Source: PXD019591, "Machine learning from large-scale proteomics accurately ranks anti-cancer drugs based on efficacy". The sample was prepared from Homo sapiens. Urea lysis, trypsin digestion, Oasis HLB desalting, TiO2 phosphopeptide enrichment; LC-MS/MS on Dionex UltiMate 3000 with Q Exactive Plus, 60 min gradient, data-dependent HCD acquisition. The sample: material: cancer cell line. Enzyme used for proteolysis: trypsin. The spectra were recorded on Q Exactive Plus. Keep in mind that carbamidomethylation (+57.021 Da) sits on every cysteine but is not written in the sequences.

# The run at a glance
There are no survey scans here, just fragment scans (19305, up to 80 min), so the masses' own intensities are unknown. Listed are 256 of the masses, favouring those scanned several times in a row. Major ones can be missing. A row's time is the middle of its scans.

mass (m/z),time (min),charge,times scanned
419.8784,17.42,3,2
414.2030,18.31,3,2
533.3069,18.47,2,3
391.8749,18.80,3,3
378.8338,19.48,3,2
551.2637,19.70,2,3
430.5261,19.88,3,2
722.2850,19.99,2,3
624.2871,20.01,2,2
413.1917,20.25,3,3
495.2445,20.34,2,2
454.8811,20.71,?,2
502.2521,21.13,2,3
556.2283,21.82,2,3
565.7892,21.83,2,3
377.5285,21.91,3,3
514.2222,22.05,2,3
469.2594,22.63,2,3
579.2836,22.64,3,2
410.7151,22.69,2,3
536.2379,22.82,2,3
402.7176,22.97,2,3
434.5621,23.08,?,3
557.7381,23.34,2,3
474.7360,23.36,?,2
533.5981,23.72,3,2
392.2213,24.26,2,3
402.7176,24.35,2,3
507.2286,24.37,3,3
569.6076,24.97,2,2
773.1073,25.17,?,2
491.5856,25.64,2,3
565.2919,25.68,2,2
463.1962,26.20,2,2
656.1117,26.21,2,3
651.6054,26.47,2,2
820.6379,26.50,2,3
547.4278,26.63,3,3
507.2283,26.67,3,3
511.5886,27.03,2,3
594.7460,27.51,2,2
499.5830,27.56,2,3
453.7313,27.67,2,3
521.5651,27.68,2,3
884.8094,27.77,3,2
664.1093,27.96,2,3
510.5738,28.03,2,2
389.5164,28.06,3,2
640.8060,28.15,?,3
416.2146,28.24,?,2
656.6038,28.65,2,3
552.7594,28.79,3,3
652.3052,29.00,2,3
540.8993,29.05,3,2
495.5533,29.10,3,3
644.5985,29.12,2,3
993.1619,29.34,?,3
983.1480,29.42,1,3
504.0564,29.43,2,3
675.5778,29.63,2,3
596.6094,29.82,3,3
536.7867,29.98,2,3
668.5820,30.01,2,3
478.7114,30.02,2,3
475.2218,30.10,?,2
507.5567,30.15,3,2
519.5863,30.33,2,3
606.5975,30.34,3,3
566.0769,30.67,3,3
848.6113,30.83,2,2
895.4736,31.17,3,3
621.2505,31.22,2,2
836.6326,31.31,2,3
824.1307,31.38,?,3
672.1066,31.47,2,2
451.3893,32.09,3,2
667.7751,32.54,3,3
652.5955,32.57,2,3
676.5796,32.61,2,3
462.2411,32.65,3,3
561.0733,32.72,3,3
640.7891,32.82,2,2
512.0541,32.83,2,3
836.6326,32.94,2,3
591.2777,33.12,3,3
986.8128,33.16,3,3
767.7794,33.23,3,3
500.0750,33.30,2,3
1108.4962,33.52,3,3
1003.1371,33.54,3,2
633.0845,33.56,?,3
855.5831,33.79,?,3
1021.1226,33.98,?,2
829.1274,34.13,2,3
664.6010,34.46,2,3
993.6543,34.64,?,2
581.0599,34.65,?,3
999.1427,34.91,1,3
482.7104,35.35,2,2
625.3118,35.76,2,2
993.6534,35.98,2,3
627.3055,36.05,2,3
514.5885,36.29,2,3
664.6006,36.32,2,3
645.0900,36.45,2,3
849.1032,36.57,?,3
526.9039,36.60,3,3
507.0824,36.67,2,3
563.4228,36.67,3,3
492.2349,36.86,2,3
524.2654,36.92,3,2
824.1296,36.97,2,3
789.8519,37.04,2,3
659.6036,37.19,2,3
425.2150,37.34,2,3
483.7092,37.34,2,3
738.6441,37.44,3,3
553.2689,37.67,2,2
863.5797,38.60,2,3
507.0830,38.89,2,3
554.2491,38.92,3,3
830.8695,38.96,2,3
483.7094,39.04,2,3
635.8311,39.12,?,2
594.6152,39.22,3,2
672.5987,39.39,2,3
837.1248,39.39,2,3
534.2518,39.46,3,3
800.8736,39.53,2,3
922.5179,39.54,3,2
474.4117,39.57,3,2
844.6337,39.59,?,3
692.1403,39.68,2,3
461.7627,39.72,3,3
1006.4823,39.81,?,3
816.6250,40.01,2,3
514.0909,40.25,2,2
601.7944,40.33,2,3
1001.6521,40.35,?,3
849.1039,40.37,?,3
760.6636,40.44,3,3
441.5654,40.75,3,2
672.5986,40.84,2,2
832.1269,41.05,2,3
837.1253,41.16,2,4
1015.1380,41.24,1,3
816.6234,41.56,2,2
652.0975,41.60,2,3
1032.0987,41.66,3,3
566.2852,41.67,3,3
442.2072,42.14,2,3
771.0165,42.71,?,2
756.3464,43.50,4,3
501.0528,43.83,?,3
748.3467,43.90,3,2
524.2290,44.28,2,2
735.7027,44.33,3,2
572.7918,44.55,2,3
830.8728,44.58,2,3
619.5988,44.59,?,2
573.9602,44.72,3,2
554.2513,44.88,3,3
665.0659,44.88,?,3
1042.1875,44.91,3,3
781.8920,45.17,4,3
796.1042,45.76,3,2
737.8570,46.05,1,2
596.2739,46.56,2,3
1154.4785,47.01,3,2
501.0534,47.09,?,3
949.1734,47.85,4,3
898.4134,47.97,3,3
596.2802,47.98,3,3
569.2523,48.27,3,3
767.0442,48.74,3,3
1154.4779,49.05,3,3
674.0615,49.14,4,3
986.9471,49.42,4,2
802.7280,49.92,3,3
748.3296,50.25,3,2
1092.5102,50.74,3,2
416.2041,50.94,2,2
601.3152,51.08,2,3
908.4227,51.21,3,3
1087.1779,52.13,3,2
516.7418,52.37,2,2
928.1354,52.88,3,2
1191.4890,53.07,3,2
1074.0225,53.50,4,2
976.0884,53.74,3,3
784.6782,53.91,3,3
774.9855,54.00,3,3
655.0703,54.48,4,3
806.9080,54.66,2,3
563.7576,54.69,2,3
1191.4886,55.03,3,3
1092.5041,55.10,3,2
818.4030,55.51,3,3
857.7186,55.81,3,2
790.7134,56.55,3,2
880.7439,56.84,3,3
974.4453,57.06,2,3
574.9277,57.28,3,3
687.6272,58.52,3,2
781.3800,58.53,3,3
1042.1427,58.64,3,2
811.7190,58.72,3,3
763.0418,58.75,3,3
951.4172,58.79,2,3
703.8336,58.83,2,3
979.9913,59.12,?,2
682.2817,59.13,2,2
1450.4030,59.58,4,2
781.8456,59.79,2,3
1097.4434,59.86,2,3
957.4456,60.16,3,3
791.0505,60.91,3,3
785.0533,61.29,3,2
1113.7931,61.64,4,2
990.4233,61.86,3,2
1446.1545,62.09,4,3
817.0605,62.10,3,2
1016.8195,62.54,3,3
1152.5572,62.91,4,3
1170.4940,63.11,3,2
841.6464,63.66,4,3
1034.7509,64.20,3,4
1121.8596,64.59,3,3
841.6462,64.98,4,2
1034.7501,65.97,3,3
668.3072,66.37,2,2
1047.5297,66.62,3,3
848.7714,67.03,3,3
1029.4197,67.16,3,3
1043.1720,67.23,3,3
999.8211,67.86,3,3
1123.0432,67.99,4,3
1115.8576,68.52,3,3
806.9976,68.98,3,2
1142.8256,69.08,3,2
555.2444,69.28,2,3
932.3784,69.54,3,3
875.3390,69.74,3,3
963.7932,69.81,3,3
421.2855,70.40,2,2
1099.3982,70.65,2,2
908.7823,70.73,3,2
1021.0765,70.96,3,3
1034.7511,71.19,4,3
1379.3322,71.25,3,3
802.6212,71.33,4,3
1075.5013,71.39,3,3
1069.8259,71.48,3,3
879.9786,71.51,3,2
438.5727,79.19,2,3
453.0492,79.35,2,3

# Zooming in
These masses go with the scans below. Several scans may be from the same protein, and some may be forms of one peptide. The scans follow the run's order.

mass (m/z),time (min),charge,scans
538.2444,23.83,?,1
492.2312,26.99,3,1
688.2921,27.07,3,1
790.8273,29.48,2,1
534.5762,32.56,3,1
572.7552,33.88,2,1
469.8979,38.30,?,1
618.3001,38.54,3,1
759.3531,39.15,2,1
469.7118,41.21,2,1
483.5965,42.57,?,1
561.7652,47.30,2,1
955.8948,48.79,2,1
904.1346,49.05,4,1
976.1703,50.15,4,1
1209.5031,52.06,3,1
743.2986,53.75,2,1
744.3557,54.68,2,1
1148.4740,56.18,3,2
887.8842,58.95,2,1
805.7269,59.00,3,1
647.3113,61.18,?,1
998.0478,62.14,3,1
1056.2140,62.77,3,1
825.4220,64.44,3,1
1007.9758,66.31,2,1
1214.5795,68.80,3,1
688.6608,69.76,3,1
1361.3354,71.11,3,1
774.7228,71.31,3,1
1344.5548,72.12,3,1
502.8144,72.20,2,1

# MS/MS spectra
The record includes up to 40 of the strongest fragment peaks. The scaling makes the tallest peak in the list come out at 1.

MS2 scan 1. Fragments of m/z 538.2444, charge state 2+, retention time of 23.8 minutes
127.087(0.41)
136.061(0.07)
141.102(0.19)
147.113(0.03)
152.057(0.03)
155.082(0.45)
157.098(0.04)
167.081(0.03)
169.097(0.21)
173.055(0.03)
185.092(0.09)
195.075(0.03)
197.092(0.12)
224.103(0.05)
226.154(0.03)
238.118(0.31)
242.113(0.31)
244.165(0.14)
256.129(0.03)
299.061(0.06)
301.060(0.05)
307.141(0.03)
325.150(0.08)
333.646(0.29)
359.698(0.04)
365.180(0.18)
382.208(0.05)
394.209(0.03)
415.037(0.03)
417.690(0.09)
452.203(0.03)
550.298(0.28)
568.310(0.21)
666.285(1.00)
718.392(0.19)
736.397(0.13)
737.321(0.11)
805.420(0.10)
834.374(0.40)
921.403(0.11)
Annotation: {"127.09": "a2", "141.10": "internal-PA-CO", "147.11": "y1", "155.08": "b2", "157.10": "internal-PS-CO", "167.08": "internal-PS-H2O", "169.10": "internal-PA", "185.09": "internal-PS", "224.10": "b3-H2O", "226.15": "y2-H2O", "238.12": "internal-SPA-H2O", "242.11": "b3", "244.17": "y2", "256.13": "internal-SPA", "333.65": "y6²⁺", "417.69": "y8²⁺", "452.20": "y9-H2O²⁺", "568.31": "y6-H3PO4", "666.29": "y6", "736.40": "y8-H3PO4", "737.32": "y7", "834.37": "y8", "921.40": "y9"}
Matches: {"GPSPAPASS[Phospho]PK": "85%", "GPSPAPAS[Phospho]SPK": "10%"}
The doubt is over which residue is modified.
From: Splicing factor, arginine/serine-rich 19 (SCAF1, Q9H7N4)

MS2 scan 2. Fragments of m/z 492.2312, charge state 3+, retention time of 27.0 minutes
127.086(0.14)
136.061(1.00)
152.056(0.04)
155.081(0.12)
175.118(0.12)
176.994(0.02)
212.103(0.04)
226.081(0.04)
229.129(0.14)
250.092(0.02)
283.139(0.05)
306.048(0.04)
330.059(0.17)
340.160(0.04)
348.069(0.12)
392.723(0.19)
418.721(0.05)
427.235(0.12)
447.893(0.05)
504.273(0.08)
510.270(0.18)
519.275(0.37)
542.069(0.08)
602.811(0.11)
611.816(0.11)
Annotation: {"127.09": "a2", "155.08": "b2", "175.12": "y1", "212.10": "b3", "283.14": "internal-PGQ", "340.16": "b4", "392.72": "y6²⁺", "427.24": "y7-H3PO4²⁺", "519.28": "y9-H3PO4²⁺", "611.82": "y11-H3PO4²⁺"}
Matches: {"GPGQPSS[Phospho]PQRLDR": "95%"}
From: CD2 antigen cytoplasmic tail-binding protein 2 (CD2BP2, O95400)

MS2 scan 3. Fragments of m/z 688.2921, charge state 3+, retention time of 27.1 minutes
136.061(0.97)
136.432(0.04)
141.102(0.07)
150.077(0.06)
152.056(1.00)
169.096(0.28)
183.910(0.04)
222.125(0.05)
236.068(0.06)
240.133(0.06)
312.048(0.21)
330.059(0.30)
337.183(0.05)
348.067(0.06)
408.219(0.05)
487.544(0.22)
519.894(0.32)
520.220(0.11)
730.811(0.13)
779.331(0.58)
Annotation: {"141.10": "a2", "169.10": "b2", "222.13": "b3-H2O", "240.13": "b3", "337.18": "b4", "408.22": "b5", "730.81": "y14-H3PO4²⁺", "779.33": "y15-H3PO4²⁺"}
Matches: {"APAPAPPPSGSTSCGDRDS[Phospho]R": "30%", "APAPAPPPSGSTS[Phospho]CGDRDSR": "15%", "APAPAPPPS[Phospho]GSTSCGDRDSR": "15%", "APAPAPPPSGS[Phospho]TSCGDRDSR": "15%"}
The doubt is over which residue is modified.
From: Splicing factor, arginine/serine-rich 19 (SCAF1, Q9H7N4), if the peptide is right

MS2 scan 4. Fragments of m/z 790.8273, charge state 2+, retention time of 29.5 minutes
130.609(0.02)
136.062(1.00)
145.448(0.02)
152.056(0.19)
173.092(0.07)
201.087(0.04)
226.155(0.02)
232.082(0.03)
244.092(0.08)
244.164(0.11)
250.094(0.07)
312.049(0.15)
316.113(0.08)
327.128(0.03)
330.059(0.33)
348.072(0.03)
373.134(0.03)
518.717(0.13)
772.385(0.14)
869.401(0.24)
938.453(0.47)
Annotation: {"173.09": "a2", "201.09": "b2", "226.16": "y2-H2O", "244.09": "internal-DGA", "244.16": "y2", "316.11": "b3", "373.13": "b4", "518.72": "y9²⁺", "772.39": "y7", "938.45": "y9-H3PO4"}
Matches: {"AEDGATPS[Phospho]PSNETPK": "85%"}
From: Myristoylated alanine-rich C-kinase substrate (MARCKS, P29966)

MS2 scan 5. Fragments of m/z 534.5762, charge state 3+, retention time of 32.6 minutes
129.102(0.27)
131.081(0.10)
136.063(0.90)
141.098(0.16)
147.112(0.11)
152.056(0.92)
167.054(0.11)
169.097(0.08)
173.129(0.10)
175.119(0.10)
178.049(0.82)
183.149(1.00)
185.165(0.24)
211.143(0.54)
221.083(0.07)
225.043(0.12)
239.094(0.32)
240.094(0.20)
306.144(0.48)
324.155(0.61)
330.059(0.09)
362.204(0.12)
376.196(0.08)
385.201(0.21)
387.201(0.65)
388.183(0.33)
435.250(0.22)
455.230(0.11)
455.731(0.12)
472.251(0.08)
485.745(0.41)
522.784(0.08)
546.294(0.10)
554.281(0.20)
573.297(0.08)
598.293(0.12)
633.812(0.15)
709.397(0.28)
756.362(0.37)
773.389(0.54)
Annotation: {"175.12": "y1", "387.20": "y7²⁺", "455.23": "y13³⁺", "455.73": "y8²⁺", "598.29": "y11²⁺", "633.81": "y12²⁺", "709.40": "y7-CH4SO", "756.36": "y7-NH3", "773.39": "y7"}
Matches: {"S[Phospho]APASPTHPGLM[Oxidation]SPR": "90%"}
From: Forkhead box protein K1 (FOXK1, P85037)

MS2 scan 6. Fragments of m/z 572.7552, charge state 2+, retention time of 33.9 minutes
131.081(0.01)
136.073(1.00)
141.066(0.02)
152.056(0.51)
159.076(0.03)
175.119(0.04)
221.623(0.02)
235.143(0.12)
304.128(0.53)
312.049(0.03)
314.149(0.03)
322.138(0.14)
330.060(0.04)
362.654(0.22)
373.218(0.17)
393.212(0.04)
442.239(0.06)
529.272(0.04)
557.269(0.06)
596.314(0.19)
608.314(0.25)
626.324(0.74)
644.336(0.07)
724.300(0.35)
Annotation: {"131.08": "a2", "136.07": "imm(Y)", "141.07": "b2-H2O", "159.08": "b2", "175.12": "y1", "304.13": "b3-H2O", "322.14": "b3", "362.65": "y6²⁺", "373.22": "y3", "442.24": "y4-H3PO4", "529.27": "y5-H3PO4", "626.32": "y6-H3PO4", "724.30": "y6"}
Matches: {"GTYVPSS[Phospho]PTR": "95%"}
From: WD repeat domain phosphoinositide-interacting protein 2 (WIPI2, Q9Y4P8)

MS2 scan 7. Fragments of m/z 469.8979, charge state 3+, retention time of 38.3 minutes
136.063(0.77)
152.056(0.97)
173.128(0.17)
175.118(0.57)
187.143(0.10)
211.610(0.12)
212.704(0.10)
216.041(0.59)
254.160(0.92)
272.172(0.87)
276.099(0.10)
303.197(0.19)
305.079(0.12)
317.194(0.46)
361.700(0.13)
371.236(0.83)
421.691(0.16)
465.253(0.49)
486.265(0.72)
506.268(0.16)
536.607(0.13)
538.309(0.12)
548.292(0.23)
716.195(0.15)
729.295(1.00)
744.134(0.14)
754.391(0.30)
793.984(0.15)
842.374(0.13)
Annotation: {"175.12": "y1", "216.04": "imm(Y(ph))", "254.16": "b2", "272.17": "y2", "371.24": "y3", "421.69": "y6²⁺", "465.25": "b5", "486.27": "y4", "548.29": "b6-H2O", "729.30": "y5", "842.37": "y6"}
Matches: {"RPGPGTLY[Phospho]DVPR": "99%"}
From: Breast cancer anti-estrogen resistance protein 1 (BCAR1, P56945)

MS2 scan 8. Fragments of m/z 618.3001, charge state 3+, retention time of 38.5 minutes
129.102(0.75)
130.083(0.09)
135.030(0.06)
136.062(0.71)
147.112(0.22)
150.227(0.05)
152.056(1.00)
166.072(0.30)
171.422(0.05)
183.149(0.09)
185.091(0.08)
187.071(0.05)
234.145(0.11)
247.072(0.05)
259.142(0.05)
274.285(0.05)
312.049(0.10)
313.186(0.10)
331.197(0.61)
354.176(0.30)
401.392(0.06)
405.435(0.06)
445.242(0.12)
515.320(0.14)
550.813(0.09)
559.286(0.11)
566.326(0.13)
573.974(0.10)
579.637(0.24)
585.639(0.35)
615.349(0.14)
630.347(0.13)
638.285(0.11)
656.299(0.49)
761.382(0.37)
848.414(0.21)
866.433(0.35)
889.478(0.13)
Annotation: {"129.10": "y1-H2O", "147.11": "y1", "234.15": "y2", "313.19": "y3-H2O", "331.20": "y3", "445.24": "y8²⁺", "515.32": "y5", "585.64": "parent-H3PO4³⁺", "630.35": "y6", "656.30": "b6-H3PO4", "761.38": "y7", "866.43": "b8-H3PO4", "889.48": "y8"}
Matches: {"ETERAS[Phospho]PIKMDLAPSK": "95%", "ET[Phospho]ERASPIKMDLAPSK": "5%"}
The doubt is over which residue is modified.
From: Microtubule-associated protein 4 (MAP4, P27816)

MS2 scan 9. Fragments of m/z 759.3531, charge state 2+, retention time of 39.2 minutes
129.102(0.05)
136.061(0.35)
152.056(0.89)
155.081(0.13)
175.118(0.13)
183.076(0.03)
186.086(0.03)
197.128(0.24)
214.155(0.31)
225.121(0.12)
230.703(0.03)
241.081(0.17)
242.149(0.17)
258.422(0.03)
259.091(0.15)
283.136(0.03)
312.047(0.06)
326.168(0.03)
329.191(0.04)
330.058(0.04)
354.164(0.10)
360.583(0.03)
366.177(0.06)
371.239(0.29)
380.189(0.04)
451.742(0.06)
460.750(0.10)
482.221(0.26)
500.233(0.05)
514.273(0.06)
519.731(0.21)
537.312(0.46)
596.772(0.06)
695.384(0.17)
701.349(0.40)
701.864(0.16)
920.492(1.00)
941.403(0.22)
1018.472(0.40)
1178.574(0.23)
Annotation: {"155.08": "internal-PG", "175.12": "y1", "186.09": "internal-GAG", "197.13": "internal-PV", "214.16": "a2", "225.12": "b2-NH3", "241.08": "internal-EE-H2O", "242.15": "b2", "259.09": "internal-EE", "354.16": "b3-NH3", "371.24": "y3", "460.75": "y10-H3PO4²⁺", "482.22": "b4-H2O", "500.23": "b4", "537.31": "y5-H3PO4", "695.38": "y7-H3PO4", "920.49": "y10-H3PO4", "1018.47": "y10", "1178.57": "y12-H3PO4"}
Matches: {"QLEEPGAGTPS[Phospho]PVR": "90%"}
From: Isoform 2 of 28S rRNA (cytosine-C(5))-methyltransferase (NSUN5, Q96P11-2) (or a close relative)

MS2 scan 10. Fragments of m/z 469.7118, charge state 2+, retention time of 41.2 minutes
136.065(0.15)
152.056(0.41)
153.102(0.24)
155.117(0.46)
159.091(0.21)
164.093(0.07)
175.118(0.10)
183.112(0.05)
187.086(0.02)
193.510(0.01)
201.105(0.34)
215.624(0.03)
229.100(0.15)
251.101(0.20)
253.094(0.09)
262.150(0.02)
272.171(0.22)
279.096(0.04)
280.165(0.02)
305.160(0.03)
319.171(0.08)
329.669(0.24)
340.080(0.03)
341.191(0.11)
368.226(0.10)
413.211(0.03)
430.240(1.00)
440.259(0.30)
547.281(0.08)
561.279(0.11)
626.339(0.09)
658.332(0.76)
Annotation: {"175.12": "y1", "183.11": "b2-H3PO4", "201.11": "internal-PM-CO", "215.62": "y4²⁺", "229.10": "internal-PM", "253.09": "a2", "262.15": "y2", "280.17": "b3-H3PO4", "329.67": "y6²⁺", "413.21": "y4-NH3", "430.24": "y4", "561.28": "y5", "658.33": "y6"}
Matches: {"S[Phospho]IPMPASR": "99%"}
From: Insulin receptor substrate 1 (IRS1, P35568)

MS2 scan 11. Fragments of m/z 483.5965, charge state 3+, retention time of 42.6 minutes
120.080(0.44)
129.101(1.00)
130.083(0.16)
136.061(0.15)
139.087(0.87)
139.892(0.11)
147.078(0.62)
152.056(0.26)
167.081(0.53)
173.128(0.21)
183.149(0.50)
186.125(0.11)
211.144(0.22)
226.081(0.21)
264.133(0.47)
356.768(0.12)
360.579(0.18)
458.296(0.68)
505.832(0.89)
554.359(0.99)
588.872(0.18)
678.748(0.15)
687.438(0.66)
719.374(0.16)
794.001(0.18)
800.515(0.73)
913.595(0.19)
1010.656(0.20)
Annotation: {"129.10": "y1-H2O", "147.08": "a2", "183.15": "internal-PI-CO", "211.14": "internal-PI", "458.30": "y4", "505.83": "y9²⁺", "554.36": "y10²⁺", "588.87": "y11-H3PO4²⁺", "687.44": "y6", "800.52": "y7", "913.60": "y8", "1010.66": "y9"}
Matches: {"SSS[Phospho]PPILTKPTLK": "90%", "S[Phospho]SSPPILTKPTLK": "5%", "SS[Phospho]SPPILTKPTLK": "5%"}
The doubt is over which residue is modified.
From: Histone acetyltransferase KAT6A (KAT6A, Q92794)

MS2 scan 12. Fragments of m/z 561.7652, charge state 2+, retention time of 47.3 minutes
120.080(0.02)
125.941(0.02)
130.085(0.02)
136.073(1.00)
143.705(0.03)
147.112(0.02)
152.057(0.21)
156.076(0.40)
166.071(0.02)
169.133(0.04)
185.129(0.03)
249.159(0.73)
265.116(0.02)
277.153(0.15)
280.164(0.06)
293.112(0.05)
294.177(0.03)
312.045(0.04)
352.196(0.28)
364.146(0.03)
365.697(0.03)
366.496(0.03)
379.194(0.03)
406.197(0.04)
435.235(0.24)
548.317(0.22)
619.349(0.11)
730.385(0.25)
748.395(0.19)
Annotation: {"136.07": "imm(Y)", "156.08": "y1", "185.13": "internal-AL", "249.16": "a2", "265.12": "internal-YE-CO", "277.15": "b2", "293.11": "internal-YE", "352.20": "y3", "406.20": "b3", "435.24": "y4-H3PO4", "548.32": "y5-H3PO4", "619.35": "y6-H3PO4", "748.40": "y7-H3PO4"}
Matches: {"LYEALT[Phospho]PVH": "99%"}
From: Cleavage and polyadenylation specificity factor subunit 3 (CPSF3, Q9UKF6)

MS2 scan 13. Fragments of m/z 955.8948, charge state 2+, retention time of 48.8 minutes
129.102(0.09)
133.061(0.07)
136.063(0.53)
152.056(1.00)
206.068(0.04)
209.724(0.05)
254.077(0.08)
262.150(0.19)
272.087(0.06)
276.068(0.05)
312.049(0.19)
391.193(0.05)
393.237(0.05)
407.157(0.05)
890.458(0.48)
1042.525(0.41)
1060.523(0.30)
Annotation: {"262.15": "y2", "276.07": "b2", "391.19": "y3", "890.46": "y8", "1060.52": "y10-H3PO4"}
Matches: {"DCSYGAVTS[Phospho]PTSTLESR": "75%", "DCSYGAVT[Phospho]SPTSTLESR": "15%"}
The doubt is over which residue is modified.
From: Protein TANC2 (TANC2, Q9HCD6)

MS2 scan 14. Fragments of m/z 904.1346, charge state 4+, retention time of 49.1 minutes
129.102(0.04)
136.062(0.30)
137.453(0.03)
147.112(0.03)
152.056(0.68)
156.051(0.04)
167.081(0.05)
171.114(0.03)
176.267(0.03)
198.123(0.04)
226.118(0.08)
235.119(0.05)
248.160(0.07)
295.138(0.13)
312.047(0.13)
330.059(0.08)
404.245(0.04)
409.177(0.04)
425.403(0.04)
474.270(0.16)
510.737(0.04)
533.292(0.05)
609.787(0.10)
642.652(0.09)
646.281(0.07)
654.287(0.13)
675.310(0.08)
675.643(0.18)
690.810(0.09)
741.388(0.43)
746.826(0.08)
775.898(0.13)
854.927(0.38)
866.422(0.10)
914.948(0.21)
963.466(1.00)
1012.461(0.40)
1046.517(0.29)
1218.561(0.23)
Annotation: {"129.10": "y1-H2O", "147.11": "y1", "171.11": "a2", "248.16": "y2", "404.25": "y4", "533.29": "y5", "609.79": "y11²⁺", "675.31": "y18³⁺", "675.64": "y18³⁺ M+1", "866.42": "y16-H3PO4²⁺", "914.95": "y17-H3PO4²⁺", "963.47": "y18-H3PO4²⁺", "1012.46": "y18²⁺", "1218.56": "y11"}
Matches: {"TPQMHGTEMANS[Phospho]PQPPPLS[Phospho]PHPCDVVDEGVTK": "45%", "T[Phospho]PQMHGTEMANSPQPPPLS[Phospho]PHPCDVVDEGVTK": "35%", "TPQMHGT[Phospho]EMANSPQPPPLS[Phospho]PHPCDVVDEGVTK": "10%"}
The doubt is over which residue is modified.
From: Mediator of RNA polymerase II transcription subunit 13 (MED13, Q9UHV7)

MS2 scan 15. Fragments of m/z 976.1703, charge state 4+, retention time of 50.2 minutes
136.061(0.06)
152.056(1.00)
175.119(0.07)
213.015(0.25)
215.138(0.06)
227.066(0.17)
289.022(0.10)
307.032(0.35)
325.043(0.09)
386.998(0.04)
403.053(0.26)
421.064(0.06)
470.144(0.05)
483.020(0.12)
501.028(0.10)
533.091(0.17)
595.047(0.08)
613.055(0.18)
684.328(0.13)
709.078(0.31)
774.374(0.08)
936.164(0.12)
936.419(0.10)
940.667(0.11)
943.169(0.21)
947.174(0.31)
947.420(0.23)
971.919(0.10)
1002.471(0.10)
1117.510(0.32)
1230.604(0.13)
Annotation: {"175.12": "y1", "215.14": "a2", "684.33": "y11²⁺", "774.37": "y6", "971.92": "parent-NH3⁴⁺", "1002.47": "y8", "1117.51": "y9", "1230.60": "y10"}
Matches: {"ELNS[Phospho]NHDGADETSEKEQQEAIEHIDEVQNEIDR": "25%", "ELNSNHDGADETS[Phospho]EKEQQEAIEHIDEVQNEIDR": "20%", "ELNSNHDGADET[Phospho]SEKEQQEAIEHIDEVQNEIDR": "10%"}
The doubt is over which residue is modified.
From: a variant or close relative of Protein SET (SET, Q01105), if the peptide is right

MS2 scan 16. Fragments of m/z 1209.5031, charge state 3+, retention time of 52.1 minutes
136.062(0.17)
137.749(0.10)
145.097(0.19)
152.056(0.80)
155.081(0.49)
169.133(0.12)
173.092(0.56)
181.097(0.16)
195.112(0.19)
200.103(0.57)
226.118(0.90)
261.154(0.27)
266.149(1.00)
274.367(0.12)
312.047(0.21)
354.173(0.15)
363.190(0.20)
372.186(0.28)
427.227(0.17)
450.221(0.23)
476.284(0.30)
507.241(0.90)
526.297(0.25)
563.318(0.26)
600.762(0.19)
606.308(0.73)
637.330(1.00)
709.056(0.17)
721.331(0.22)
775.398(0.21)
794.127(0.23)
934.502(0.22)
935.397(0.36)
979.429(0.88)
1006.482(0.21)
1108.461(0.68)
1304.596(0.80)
Annotation: {"145.10": "a2", "155.08": "b2-H2O", "173.09": "b2", "195.11": "internal-PP", "200.10": "internal-AQ", "226.12": "b3-H2O", "266.15": "internal-PPA", "354.17": "b4-H2O", "363.19": "y3", "372.19": "b4", "450.22": "y4", "476.28": "internal-PPAPL", "507.24": "y5", "563.32": "internal-PPAPLS", "606.31": "y6", "637.33": "b7", "721.33": "y7", "934.50": "b10", "979.43": "y9", "1108.46": "y10", "1304.60": "y12"}
Matches: {"ATAQPPAPLSPDSGSPS[Phospho]PDSGSAS[Phospho]PVEEEDVGSSEK": "20%", "ATAQPPAPLSPDSGS[Phospho]PSPDSGSAS[Phospho]PVEEEDVGSSEK": "20%", "ATAQPPAPLSPDSGS[Phospho]PS[Phospho]PDSGSASPVEEEDVGSSEK": "15%"}
The doubt is over which residue is modified.
From: Tripartite motif-containing protein 16 (TRIM16, O95361), if the peptide is right

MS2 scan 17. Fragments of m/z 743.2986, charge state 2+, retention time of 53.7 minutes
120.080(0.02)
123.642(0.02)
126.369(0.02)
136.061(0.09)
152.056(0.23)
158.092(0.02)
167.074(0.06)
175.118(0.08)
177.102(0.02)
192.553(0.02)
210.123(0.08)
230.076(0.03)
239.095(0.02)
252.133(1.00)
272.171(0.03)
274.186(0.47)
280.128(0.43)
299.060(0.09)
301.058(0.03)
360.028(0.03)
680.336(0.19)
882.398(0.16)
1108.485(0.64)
Annotation: {"120.08": "imm(F)", "158.09": "y1-NH3", "175.12": "y1", "274.19": "y2", "280.13": "b3-H3PO4", "680.34": "y6", "882.40": "y8", "1108.49": "y10"}
Matches: {"[Acetyl]-AS[Phospho]PPESDGFSDVR": "90%"}
From: Insulin receptor substrate 1 (IRS1, P35568)

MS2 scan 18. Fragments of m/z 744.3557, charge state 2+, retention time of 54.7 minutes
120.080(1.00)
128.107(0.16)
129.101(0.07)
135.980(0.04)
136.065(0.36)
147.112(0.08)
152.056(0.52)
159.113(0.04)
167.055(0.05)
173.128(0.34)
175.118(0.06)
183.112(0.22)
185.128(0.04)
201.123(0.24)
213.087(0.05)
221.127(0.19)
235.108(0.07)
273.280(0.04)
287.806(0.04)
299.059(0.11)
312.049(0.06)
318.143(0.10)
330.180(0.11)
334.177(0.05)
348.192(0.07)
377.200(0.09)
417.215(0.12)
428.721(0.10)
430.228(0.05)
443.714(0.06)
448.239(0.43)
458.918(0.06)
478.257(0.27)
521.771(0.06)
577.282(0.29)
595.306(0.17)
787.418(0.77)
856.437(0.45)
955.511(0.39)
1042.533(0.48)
Annotation: {"120.08": "imm(F)", "129.10": "y1-H2O", "147.11": "y1", "173.13": "a2", "183.11": "b2-H2O", "201.12": "b2", "235.11": "internal-FS", "330.18": "b3-H2O", "334.18": "internal-FSV", "348.19": "b3", "377.20": "y3", "417.22": "b4-H2O", "428.72": "y8-H3PO4²⁺", "430.23": "y4-H2O", "448.24": "y4", "478.26": "y9-H3PO4²⁺", "521.77": "y10-H3PO4²⁺", "577.28": "y5", "595.31": "y11-H3PO4²⁺", "787.42": "y7", "856.44": "y8-H3PO4", "955.51": "y9-H3PO4", "1042.53": "y10-H3PO4"}
Matches: {"VTFSVS[Phospho]PIEATEK": "99%"}
From: Microtubule-associated tumor suppressor 1 (MTUS1, Q9ULD2)

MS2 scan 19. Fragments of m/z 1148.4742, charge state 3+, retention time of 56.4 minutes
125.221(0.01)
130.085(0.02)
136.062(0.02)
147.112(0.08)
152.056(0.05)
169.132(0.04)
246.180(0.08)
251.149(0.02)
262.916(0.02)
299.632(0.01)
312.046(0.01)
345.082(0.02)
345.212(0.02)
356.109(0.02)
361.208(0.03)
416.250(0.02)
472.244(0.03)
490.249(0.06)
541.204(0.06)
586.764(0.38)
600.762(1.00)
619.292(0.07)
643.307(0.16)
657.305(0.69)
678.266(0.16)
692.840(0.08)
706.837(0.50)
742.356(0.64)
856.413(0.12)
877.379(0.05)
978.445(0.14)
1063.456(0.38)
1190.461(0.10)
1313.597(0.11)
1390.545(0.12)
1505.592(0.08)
Annotation: none
Matches: no peptide assigned

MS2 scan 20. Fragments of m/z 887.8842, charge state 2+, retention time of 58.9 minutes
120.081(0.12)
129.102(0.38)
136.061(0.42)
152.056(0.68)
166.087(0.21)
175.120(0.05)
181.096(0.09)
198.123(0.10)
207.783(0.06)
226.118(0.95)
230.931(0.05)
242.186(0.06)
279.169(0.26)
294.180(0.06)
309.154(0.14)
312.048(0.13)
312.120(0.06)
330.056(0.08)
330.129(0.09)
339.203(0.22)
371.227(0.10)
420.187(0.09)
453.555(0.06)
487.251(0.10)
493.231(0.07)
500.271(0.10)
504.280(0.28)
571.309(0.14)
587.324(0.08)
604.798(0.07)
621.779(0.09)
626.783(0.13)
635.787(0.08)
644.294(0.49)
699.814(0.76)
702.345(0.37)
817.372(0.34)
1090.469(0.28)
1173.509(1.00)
Annotation: {"120.08": "imm(F)", "166.09": "y1", "198.12": "internal-PQ-CO", "226.12": "internal-PQ", "242.19": "b2", "279.17": "y2", "312.12": "internal-EEA-H2O", "330.13": "internal-EEA", "339.20": "internal-PQL", "371.23": "b3", "487.25": "y4-NH3", "500.27": "b4", "504.28": "y4", "571.31": "b5", "587.32": "y5-H3PO4", "635.79": "b12-H3PO4²⁺", "699.81": "b13-H3PO4²⁺", "702.35": "b6", "817.37": "b7", "1090.47": "b10", "1173.51": "b11-H3PO4"}
Matches: {"KIEEAMDGSET[Phospho]PQLF": "98%"}
From: Splicing factor 3B subunit 2 (SF3B2, Q13435)

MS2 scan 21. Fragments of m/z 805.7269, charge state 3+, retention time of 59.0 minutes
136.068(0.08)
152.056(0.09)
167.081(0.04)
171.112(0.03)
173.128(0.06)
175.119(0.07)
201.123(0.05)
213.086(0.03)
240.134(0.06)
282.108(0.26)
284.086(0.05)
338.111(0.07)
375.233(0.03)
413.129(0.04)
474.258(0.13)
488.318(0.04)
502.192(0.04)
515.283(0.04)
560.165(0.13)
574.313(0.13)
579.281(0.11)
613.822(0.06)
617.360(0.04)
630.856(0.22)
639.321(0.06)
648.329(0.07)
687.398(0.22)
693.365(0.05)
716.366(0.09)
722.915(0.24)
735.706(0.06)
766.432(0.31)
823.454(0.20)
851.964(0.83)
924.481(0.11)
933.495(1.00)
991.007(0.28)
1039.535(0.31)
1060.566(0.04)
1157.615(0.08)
Annotation: {"171.11": "b2", "173.13": "internal-LS-CO", "175.12": "y1", "201.12": "internal-LS", "213.09": "internal-PD", "240.13": "b3-H3PO4", "338.11": "b3", "574.31": "y10²⁺", "630.86": "y11²⁺", "687.40": "y12²⁺", "722.92": "y13²⁺", "766.43": "y14²⁺", "823.45": "y15²⁺", "851.96": "y16²⁺", "933.50": "y17²⁺", "991.01": "y18²⁺", "1039.54": "y19²⁺"}
Matches: {"LGS[Phospho]PDYGNSALLSLPGYRPTTR": "99%"}
From: Nuclear mitotic apparatus protein 1 (NUMA1, Q14980)

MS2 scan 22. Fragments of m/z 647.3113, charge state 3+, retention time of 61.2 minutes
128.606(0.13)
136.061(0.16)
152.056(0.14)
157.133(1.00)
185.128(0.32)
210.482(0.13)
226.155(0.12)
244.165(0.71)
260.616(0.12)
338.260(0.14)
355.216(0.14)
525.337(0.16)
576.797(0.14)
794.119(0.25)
Annotation: {"157.13": "a2", "185.13": "b2", "226.16": "y2-H2O", "244.17": "y2", "525.34": "y5"}
Matches: {"ALSSGGSITS[Phospho]PPLS[Phospho]PALPK": "25%", "ALSSGGS[Phospho]ITSPPLS[Phospho]PALPK": "5%"}
The doubt is over which residue is modified.
From: GRB10-interacting GYF protein 2 (GIGYF2, Q6Y7W6), if the peptide is right

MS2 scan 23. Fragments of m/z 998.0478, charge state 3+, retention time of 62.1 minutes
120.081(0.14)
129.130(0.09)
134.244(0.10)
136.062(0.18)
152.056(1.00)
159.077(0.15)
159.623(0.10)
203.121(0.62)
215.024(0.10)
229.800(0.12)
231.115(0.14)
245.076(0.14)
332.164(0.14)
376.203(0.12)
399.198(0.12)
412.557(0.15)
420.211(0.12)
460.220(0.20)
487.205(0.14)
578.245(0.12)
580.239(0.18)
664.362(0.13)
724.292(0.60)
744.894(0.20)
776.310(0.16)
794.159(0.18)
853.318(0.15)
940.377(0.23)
Annotation: {"203.12": "a2", "231.12": "b2", "332.16": "b3", "420.21": "y4", "460.22": "b5", "487.21": "internal-LEDE", "580.24": "y5", "724.29": "y7", "940.38": "y9"}
Matches: {"MVTGAVAS[Phospho]VLEDEATDTS[Phospho]DSEGSCGSEK": "25%", "MVTGAVAS[Phospho]VLEDEATDT[Phospho]SDSEGSCGSEK": "20%", "MVTGAVAS[Phospho]VLEDEAT[Phospho]DTSDSEGSCGSEK": "10%", "MVTGAVASVLEDEATDT[Phospho]S[Phospho]DSEGSCGSEK": "10%"}
The doubt is over which residue is modified.
From: RRP15-like protein (RRP15, Q9Y3B9), if the peptide is right

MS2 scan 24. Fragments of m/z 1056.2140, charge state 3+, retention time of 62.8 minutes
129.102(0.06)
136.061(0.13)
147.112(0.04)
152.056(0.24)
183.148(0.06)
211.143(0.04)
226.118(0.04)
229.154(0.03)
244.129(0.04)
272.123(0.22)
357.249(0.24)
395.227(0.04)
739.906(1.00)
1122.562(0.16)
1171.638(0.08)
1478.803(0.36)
Annotation: {"129.10": "y1-H2O", "147.11": "y1", "183.15": "internal-PL-CO", "211.14": "internal-PL", "244.13": "a3", "272.12": "b3", "357.25": "y3", "395.23": "internal-PPLS", "739.91": "y14²⁺", "1478.80": "y14"}
Matches: {"DGVLTLANNVT[Phospho]PAKDVPPLSETEATPVPIK": "50%", "DGVLT[Phospho]LANNVTPAKDVPPLSETEATPVPIK": "10%"}
The doubt is over which residue is modified.
From: Microtubule-associated protein 4 (MAP4, P27816), if the peptide is right

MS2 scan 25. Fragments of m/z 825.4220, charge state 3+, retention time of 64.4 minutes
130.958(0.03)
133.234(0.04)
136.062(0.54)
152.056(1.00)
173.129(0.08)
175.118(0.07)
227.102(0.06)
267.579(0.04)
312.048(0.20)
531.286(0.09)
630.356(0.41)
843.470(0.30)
Annotation: {"175.12": "y1", "531.29": "y8²⁺", "630.36": "y5"}
Matches: {"VVVVFS[Phospho]PDLTLYHFFNEVLR": "35%", "VVVVFSPDLTLY[Phospho]HFFNEVLR": "15%", "VVVVFSPDLT[Phospho]LYHFFNEVLR": "10%"}
The doubt is over which residue is modified.
From: Taste receptor type 1 member 2 (TAS1R2, Q8TE23), if the peptide is right

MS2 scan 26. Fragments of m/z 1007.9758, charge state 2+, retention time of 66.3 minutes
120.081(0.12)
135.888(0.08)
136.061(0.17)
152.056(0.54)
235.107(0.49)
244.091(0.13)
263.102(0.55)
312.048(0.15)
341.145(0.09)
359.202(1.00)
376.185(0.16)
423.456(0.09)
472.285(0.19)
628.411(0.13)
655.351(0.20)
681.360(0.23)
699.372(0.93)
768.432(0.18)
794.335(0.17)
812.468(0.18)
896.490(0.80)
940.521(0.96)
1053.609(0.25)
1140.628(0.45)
Annotation: {"120.08": "imm(F)", "235.11": "a2", "244.09": "internal-NE", "263.10": "b2", "359.20": "y3", "376.19": "b3", "472.29": "y4", "699.37": "y7-H3PO4", "812.47": "y8-H3PO4", "940.52": "y10-H3PO4", "1053.61": "y11-H3PO4", "1140.63": "y12-H3PO4"}
Matches: {"DFLSNEASLGAIGTS[Phospho]LPSR": "55%", "DFLSNEASLGAIGT[Phospho]SLPSR": "40%"}
The doubt is over which residue is modified.
From: Ankyrin repeat and IBR domain-containing protein 1 (ANKIB1, Q9P2G1)

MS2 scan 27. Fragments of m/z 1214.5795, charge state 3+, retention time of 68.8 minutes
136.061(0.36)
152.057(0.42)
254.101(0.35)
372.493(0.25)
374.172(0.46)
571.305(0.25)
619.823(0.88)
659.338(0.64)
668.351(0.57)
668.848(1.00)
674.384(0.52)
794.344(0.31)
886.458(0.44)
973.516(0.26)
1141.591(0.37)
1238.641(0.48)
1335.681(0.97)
Annotation: {"374.17": "internal-PFE", "571.31": "y11²⁺", "619.82": "y12²⁺", "659.34": "y13-H2O²⁺", "668.35": "y13²⁺", "674.38": "y6", "886.46": "y8", "1141.59": "y11", "1238.64": "y12", "1335.68": "y13"}
Matches: {"QVVSVVQDEEVGLPFEAS[Phospho]PESPPPASPDGVTEIR": "25%", "QVVS[Phospho]VVQDEEVGLPFEASPESPPPASPDGVTEIR": "20%", "QVVSVVQDEEVGLPFEASPES[Phospho]PPPASPDGVTEIR": "15%"}
The doubt is over which residue is modified.
From: Protein Niban 2 (NIBAN2, Q96TA1), if the peptide is right

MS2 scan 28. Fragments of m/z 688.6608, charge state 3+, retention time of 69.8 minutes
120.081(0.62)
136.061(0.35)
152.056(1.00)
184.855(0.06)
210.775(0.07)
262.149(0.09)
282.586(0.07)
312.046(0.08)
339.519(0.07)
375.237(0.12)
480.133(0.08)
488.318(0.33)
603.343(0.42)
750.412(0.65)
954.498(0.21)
Annotation: {"120.08": "imm(F)", "262.15": "y2", "375.24": "y3", "488.32": "y4", "603.34": "y5", "750.41": "y6", "954.50": "y8"}
Matches: {"KIS[Phospho]ADTIGDEGFFDLLSR": "45%", "KISADT[Phospho]IGDEGFFDLLSR": "45%"}
The doubt is over which residue is modified.
From: G-protein-signaling modulator 2 (GPSM2, P81274)

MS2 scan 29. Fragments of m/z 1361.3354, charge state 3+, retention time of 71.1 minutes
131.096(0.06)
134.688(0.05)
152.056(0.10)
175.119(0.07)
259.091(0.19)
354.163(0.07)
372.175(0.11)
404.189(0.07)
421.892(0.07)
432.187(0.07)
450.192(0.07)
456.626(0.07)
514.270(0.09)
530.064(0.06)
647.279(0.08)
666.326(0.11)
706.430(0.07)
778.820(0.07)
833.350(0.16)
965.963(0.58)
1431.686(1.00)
Annotation: {"175.12": "y1", "259.09": "b2", "354.16": "b3-H2O", "372.18": "b3", "404.19": "y3", "647.28": "y5", "833.35": "y6", "965.96": "y17²⁺", "1431.69": "y12"}
Matches: {"EEILQPPEPHPVPPILTPS[Phospho]PPSAFPTVTTVWQDNDR": "30%", "EEILQPPEPHPVPPILT[Phospho]PSPPSAFPTVTTVWQDNDR": "30%"}
The doubt is over which residue is modified.
From: Tyrosine-protein phosphatase non-receptor type 12 (PTPN12, Q05209), if the peptide is right

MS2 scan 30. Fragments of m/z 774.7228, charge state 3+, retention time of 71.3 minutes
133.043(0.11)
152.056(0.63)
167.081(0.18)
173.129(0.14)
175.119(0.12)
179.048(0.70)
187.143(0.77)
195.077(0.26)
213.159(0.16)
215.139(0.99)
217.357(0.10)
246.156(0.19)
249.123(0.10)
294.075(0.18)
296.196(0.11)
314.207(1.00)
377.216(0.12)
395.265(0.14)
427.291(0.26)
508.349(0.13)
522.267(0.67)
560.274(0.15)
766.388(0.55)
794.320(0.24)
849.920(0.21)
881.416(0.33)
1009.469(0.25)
Annotation: {"175.12": "y1", "187.14": "a2", "213.16": "internal-IV", "215.14": "b2", "246.16": "y2", "296.20": "b3-H2O", "314.21": "b3", "427.29": "b4", "508.35": "b5-H2O", "522.27": "y4", "766.39": "y6", "849.92": "y15-H3PO4²⁺", "881.42": "y7", "1009.47": "y8"}
Matches: {"TIVLVPS[Phospho]PLGQQQDMIFEAR": "99%"}
From: Sperm-associated antigen 5 (SPAG5, Q96R06)

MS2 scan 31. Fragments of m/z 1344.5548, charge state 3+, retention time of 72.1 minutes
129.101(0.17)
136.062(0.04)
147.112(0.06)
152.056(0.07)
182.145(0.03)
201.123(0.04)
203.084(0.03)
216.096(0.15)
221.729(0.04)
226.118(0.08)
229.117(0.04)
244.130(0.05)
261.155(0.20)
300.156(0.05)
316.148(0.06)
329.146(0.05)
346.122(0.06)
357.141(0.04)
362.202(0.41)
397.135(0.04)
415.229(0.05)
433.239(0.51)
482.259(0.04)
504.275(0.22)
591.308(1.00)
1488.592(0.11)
Annotation: {"129.10": "y1-H2O", "147.11": "y1", "201.12": "internal-SI", "203.08": "internal-MA", "216.10": "b2", "229.12": "internal-DL", "244.13": "y2-NH3", "261.16": "y2", "300.16": "internal-DLA", "316.15": "internal-SID", "329.15": "internal-AEQ", "346.12": "internal-SEE", "362.20": "y3", "415.23": "y4-H2O", "433.24": "y4", "504.28": "y5", "591.31": "y6", "1488.59": "y14"}
Matches: {"SQSEESASAFSADDLMSIDLAEQMANDS[Phospho]DDSISAATNK": "30%", "SQSEESASAFSADDLMSIDLAEQMANDSDDS[Phospho]ISAATNK": "20%"}
The doubt is over which residue is modified.
From: Double-strand break repair protein MRE11 (MRE11, P49959), if the peptide is right

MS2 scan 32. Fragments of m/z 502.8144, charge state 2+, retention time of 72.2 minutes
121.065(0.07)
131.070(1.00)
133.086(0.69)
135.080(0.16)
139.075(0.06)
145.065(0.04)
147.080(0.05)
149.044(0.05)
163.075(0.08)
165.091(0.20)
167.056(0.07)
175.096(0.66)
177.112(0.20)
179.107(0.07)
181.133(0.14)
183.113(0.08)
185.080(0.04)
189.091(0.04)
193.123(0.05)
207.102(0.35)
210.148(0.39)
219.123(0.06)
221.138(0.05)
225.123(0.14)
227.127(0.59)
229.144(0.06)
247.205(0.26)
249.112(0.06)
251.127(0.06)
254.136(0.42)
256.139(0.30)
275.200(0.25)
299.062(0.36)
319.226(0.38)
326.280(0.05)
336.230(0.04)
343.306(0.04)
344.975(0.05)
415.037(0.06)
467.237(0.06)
Annotation: none
Matches: not identified

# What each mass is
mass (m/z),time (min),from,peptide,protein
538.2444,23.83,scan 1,GPSPAPASS[Phospho]PK (site uncertain),SCAF1
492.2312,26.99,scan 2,GPGQPSS[Phospho]PQRLDR,CD2BP2
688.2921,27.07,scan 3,APAPAPPPSGSTSCGDRDS[Phospho]R (only a guess),"SCAF1, if the peptide is right"
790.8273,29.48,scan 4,AEDGATPS[Phospho]PSNETPK,MARCKS
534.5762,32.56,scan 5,S[Phospho]APASPTHPGLM[Oxidation]SPR,FOXK1
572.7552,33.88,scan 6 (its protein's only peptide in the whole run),GTYVPSS[Phospho]PTR,WIPI2 (rests on one peptide)
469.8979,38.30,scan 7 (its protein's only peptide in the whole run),RPGPGTLY[Phospho]DVPR,BCAR1 (rests on one peptide)
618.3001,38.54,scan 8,ETERAS[Phospho]PIKMDLAPSK (site uncertain),MAP4
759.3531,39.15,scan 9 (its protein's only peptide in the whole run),QLEEPGAGTPS[Phospho]PVR,NSUN5 (or a close relative) (rests on one peptide)
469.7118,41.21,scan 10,S[Phospho]IPMPASR,IRS1
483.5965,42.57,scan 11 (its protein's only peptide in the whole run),SSS[Phospho]PPILTKPTLK (site uncertain),KAT6A (rests on one peptide)
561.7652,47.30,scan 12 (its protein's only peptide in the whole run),LYEALT[Phospho]PVH,CPSF3 (rests on one peptide)
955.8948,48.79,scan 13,DCSYGAVTS[Phospho]PTSTLESR (site uncertain),TANC2
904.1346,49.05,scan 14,TPQMHGTEMANS[Phospho]PQPPPLS[Phospho]PHPCDVVDEGVTK (site uncertain),MED13
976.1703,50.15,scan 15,ELNS[Phospho]NHDGADETSEKEQQEAIEHIDEVQNEIDR (only a guess),"a variant or close relative of SET, if the peptide is right"
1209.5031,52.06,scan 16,ATAQPPAPLSPDSGSPS[Phospho]PDSGSAS[Phospho]PVEEEDVGSSEK (only a guess),"TRIM16, if the peptide is right"
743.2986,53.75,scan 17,[Acetyl]-AS[Phospho]PPESDGFSDVR,IRS1
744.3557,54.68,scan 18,VTFSVS[Phospho]PIEATEK,MTUS1
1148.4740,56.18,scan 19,no label,-
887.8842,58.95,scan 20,KIEEAMDGSET[Phospho]PQLF,SF3B2
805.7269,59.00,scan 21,LGS[Phospho]PDYGNSALLSLPGYRPTTR,NUMA1
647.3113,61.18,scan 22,ALSSGGSITS[Phospho]PPLS[Phospho]PALPK (only a guess),"GIGYF2, if the peptide is right"
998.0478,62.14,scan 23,MVTGAVAS[Phospho]VLEDEATDTS[Phospho]DSEGSCGSEK (only a guess),"RRP15, if the peptide is right"
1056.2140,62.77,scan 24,DGVLTLANNVT[Phospho]PAKDVPPLSETEATPVPIK (uncertain),"MAP4, if the peptide is right"
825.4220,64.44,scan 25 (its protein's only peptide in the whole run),VVVVFS[Phospho]PDLTLYHFFNEVLR (only a guess),"TAS1R2, if the peptide is right (rests on one peptide)"
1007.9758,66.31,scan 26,DFLSNEASLGAIGTS[Phospho]LPSR (site uncertain),ANKIB1
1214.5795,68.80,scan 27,QVVSVVQDEEVGLPFEAS[Phospho]PESPPPASPDGVTEIR (only a guess),"NIBAN2, if the peptide is right"
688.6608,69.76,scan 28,KIS[Phospho]ADTIGDEGFFDLLSR (site uncertain),GPSM2
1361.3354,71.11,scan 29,EEILQPPEPHPVPPILTPS[Phospho]PPSAFPTVTTVWQDNDR (only a guess),"PTPN12, if the peptide is right"
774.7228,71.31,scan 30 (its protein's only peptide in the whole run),TIVLVPS[Phospho]PLGQQQDMIFEAR,SPAG5 (rests on one peptide)
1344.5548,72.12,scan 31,SQSEESASAFSADDLMSIDLAEQMANDS[Phospho]DDSISAATNK (only a guess),"MRE11, if the peptide is right"
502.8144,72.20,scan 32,no label,-

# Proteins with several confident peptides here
- Scans 10 and 17: 2 peptides of Insulin receptor substrate 1 (IRS1, P35568). These scans cover residues 2-14 and 374-381 of its 1242 residues.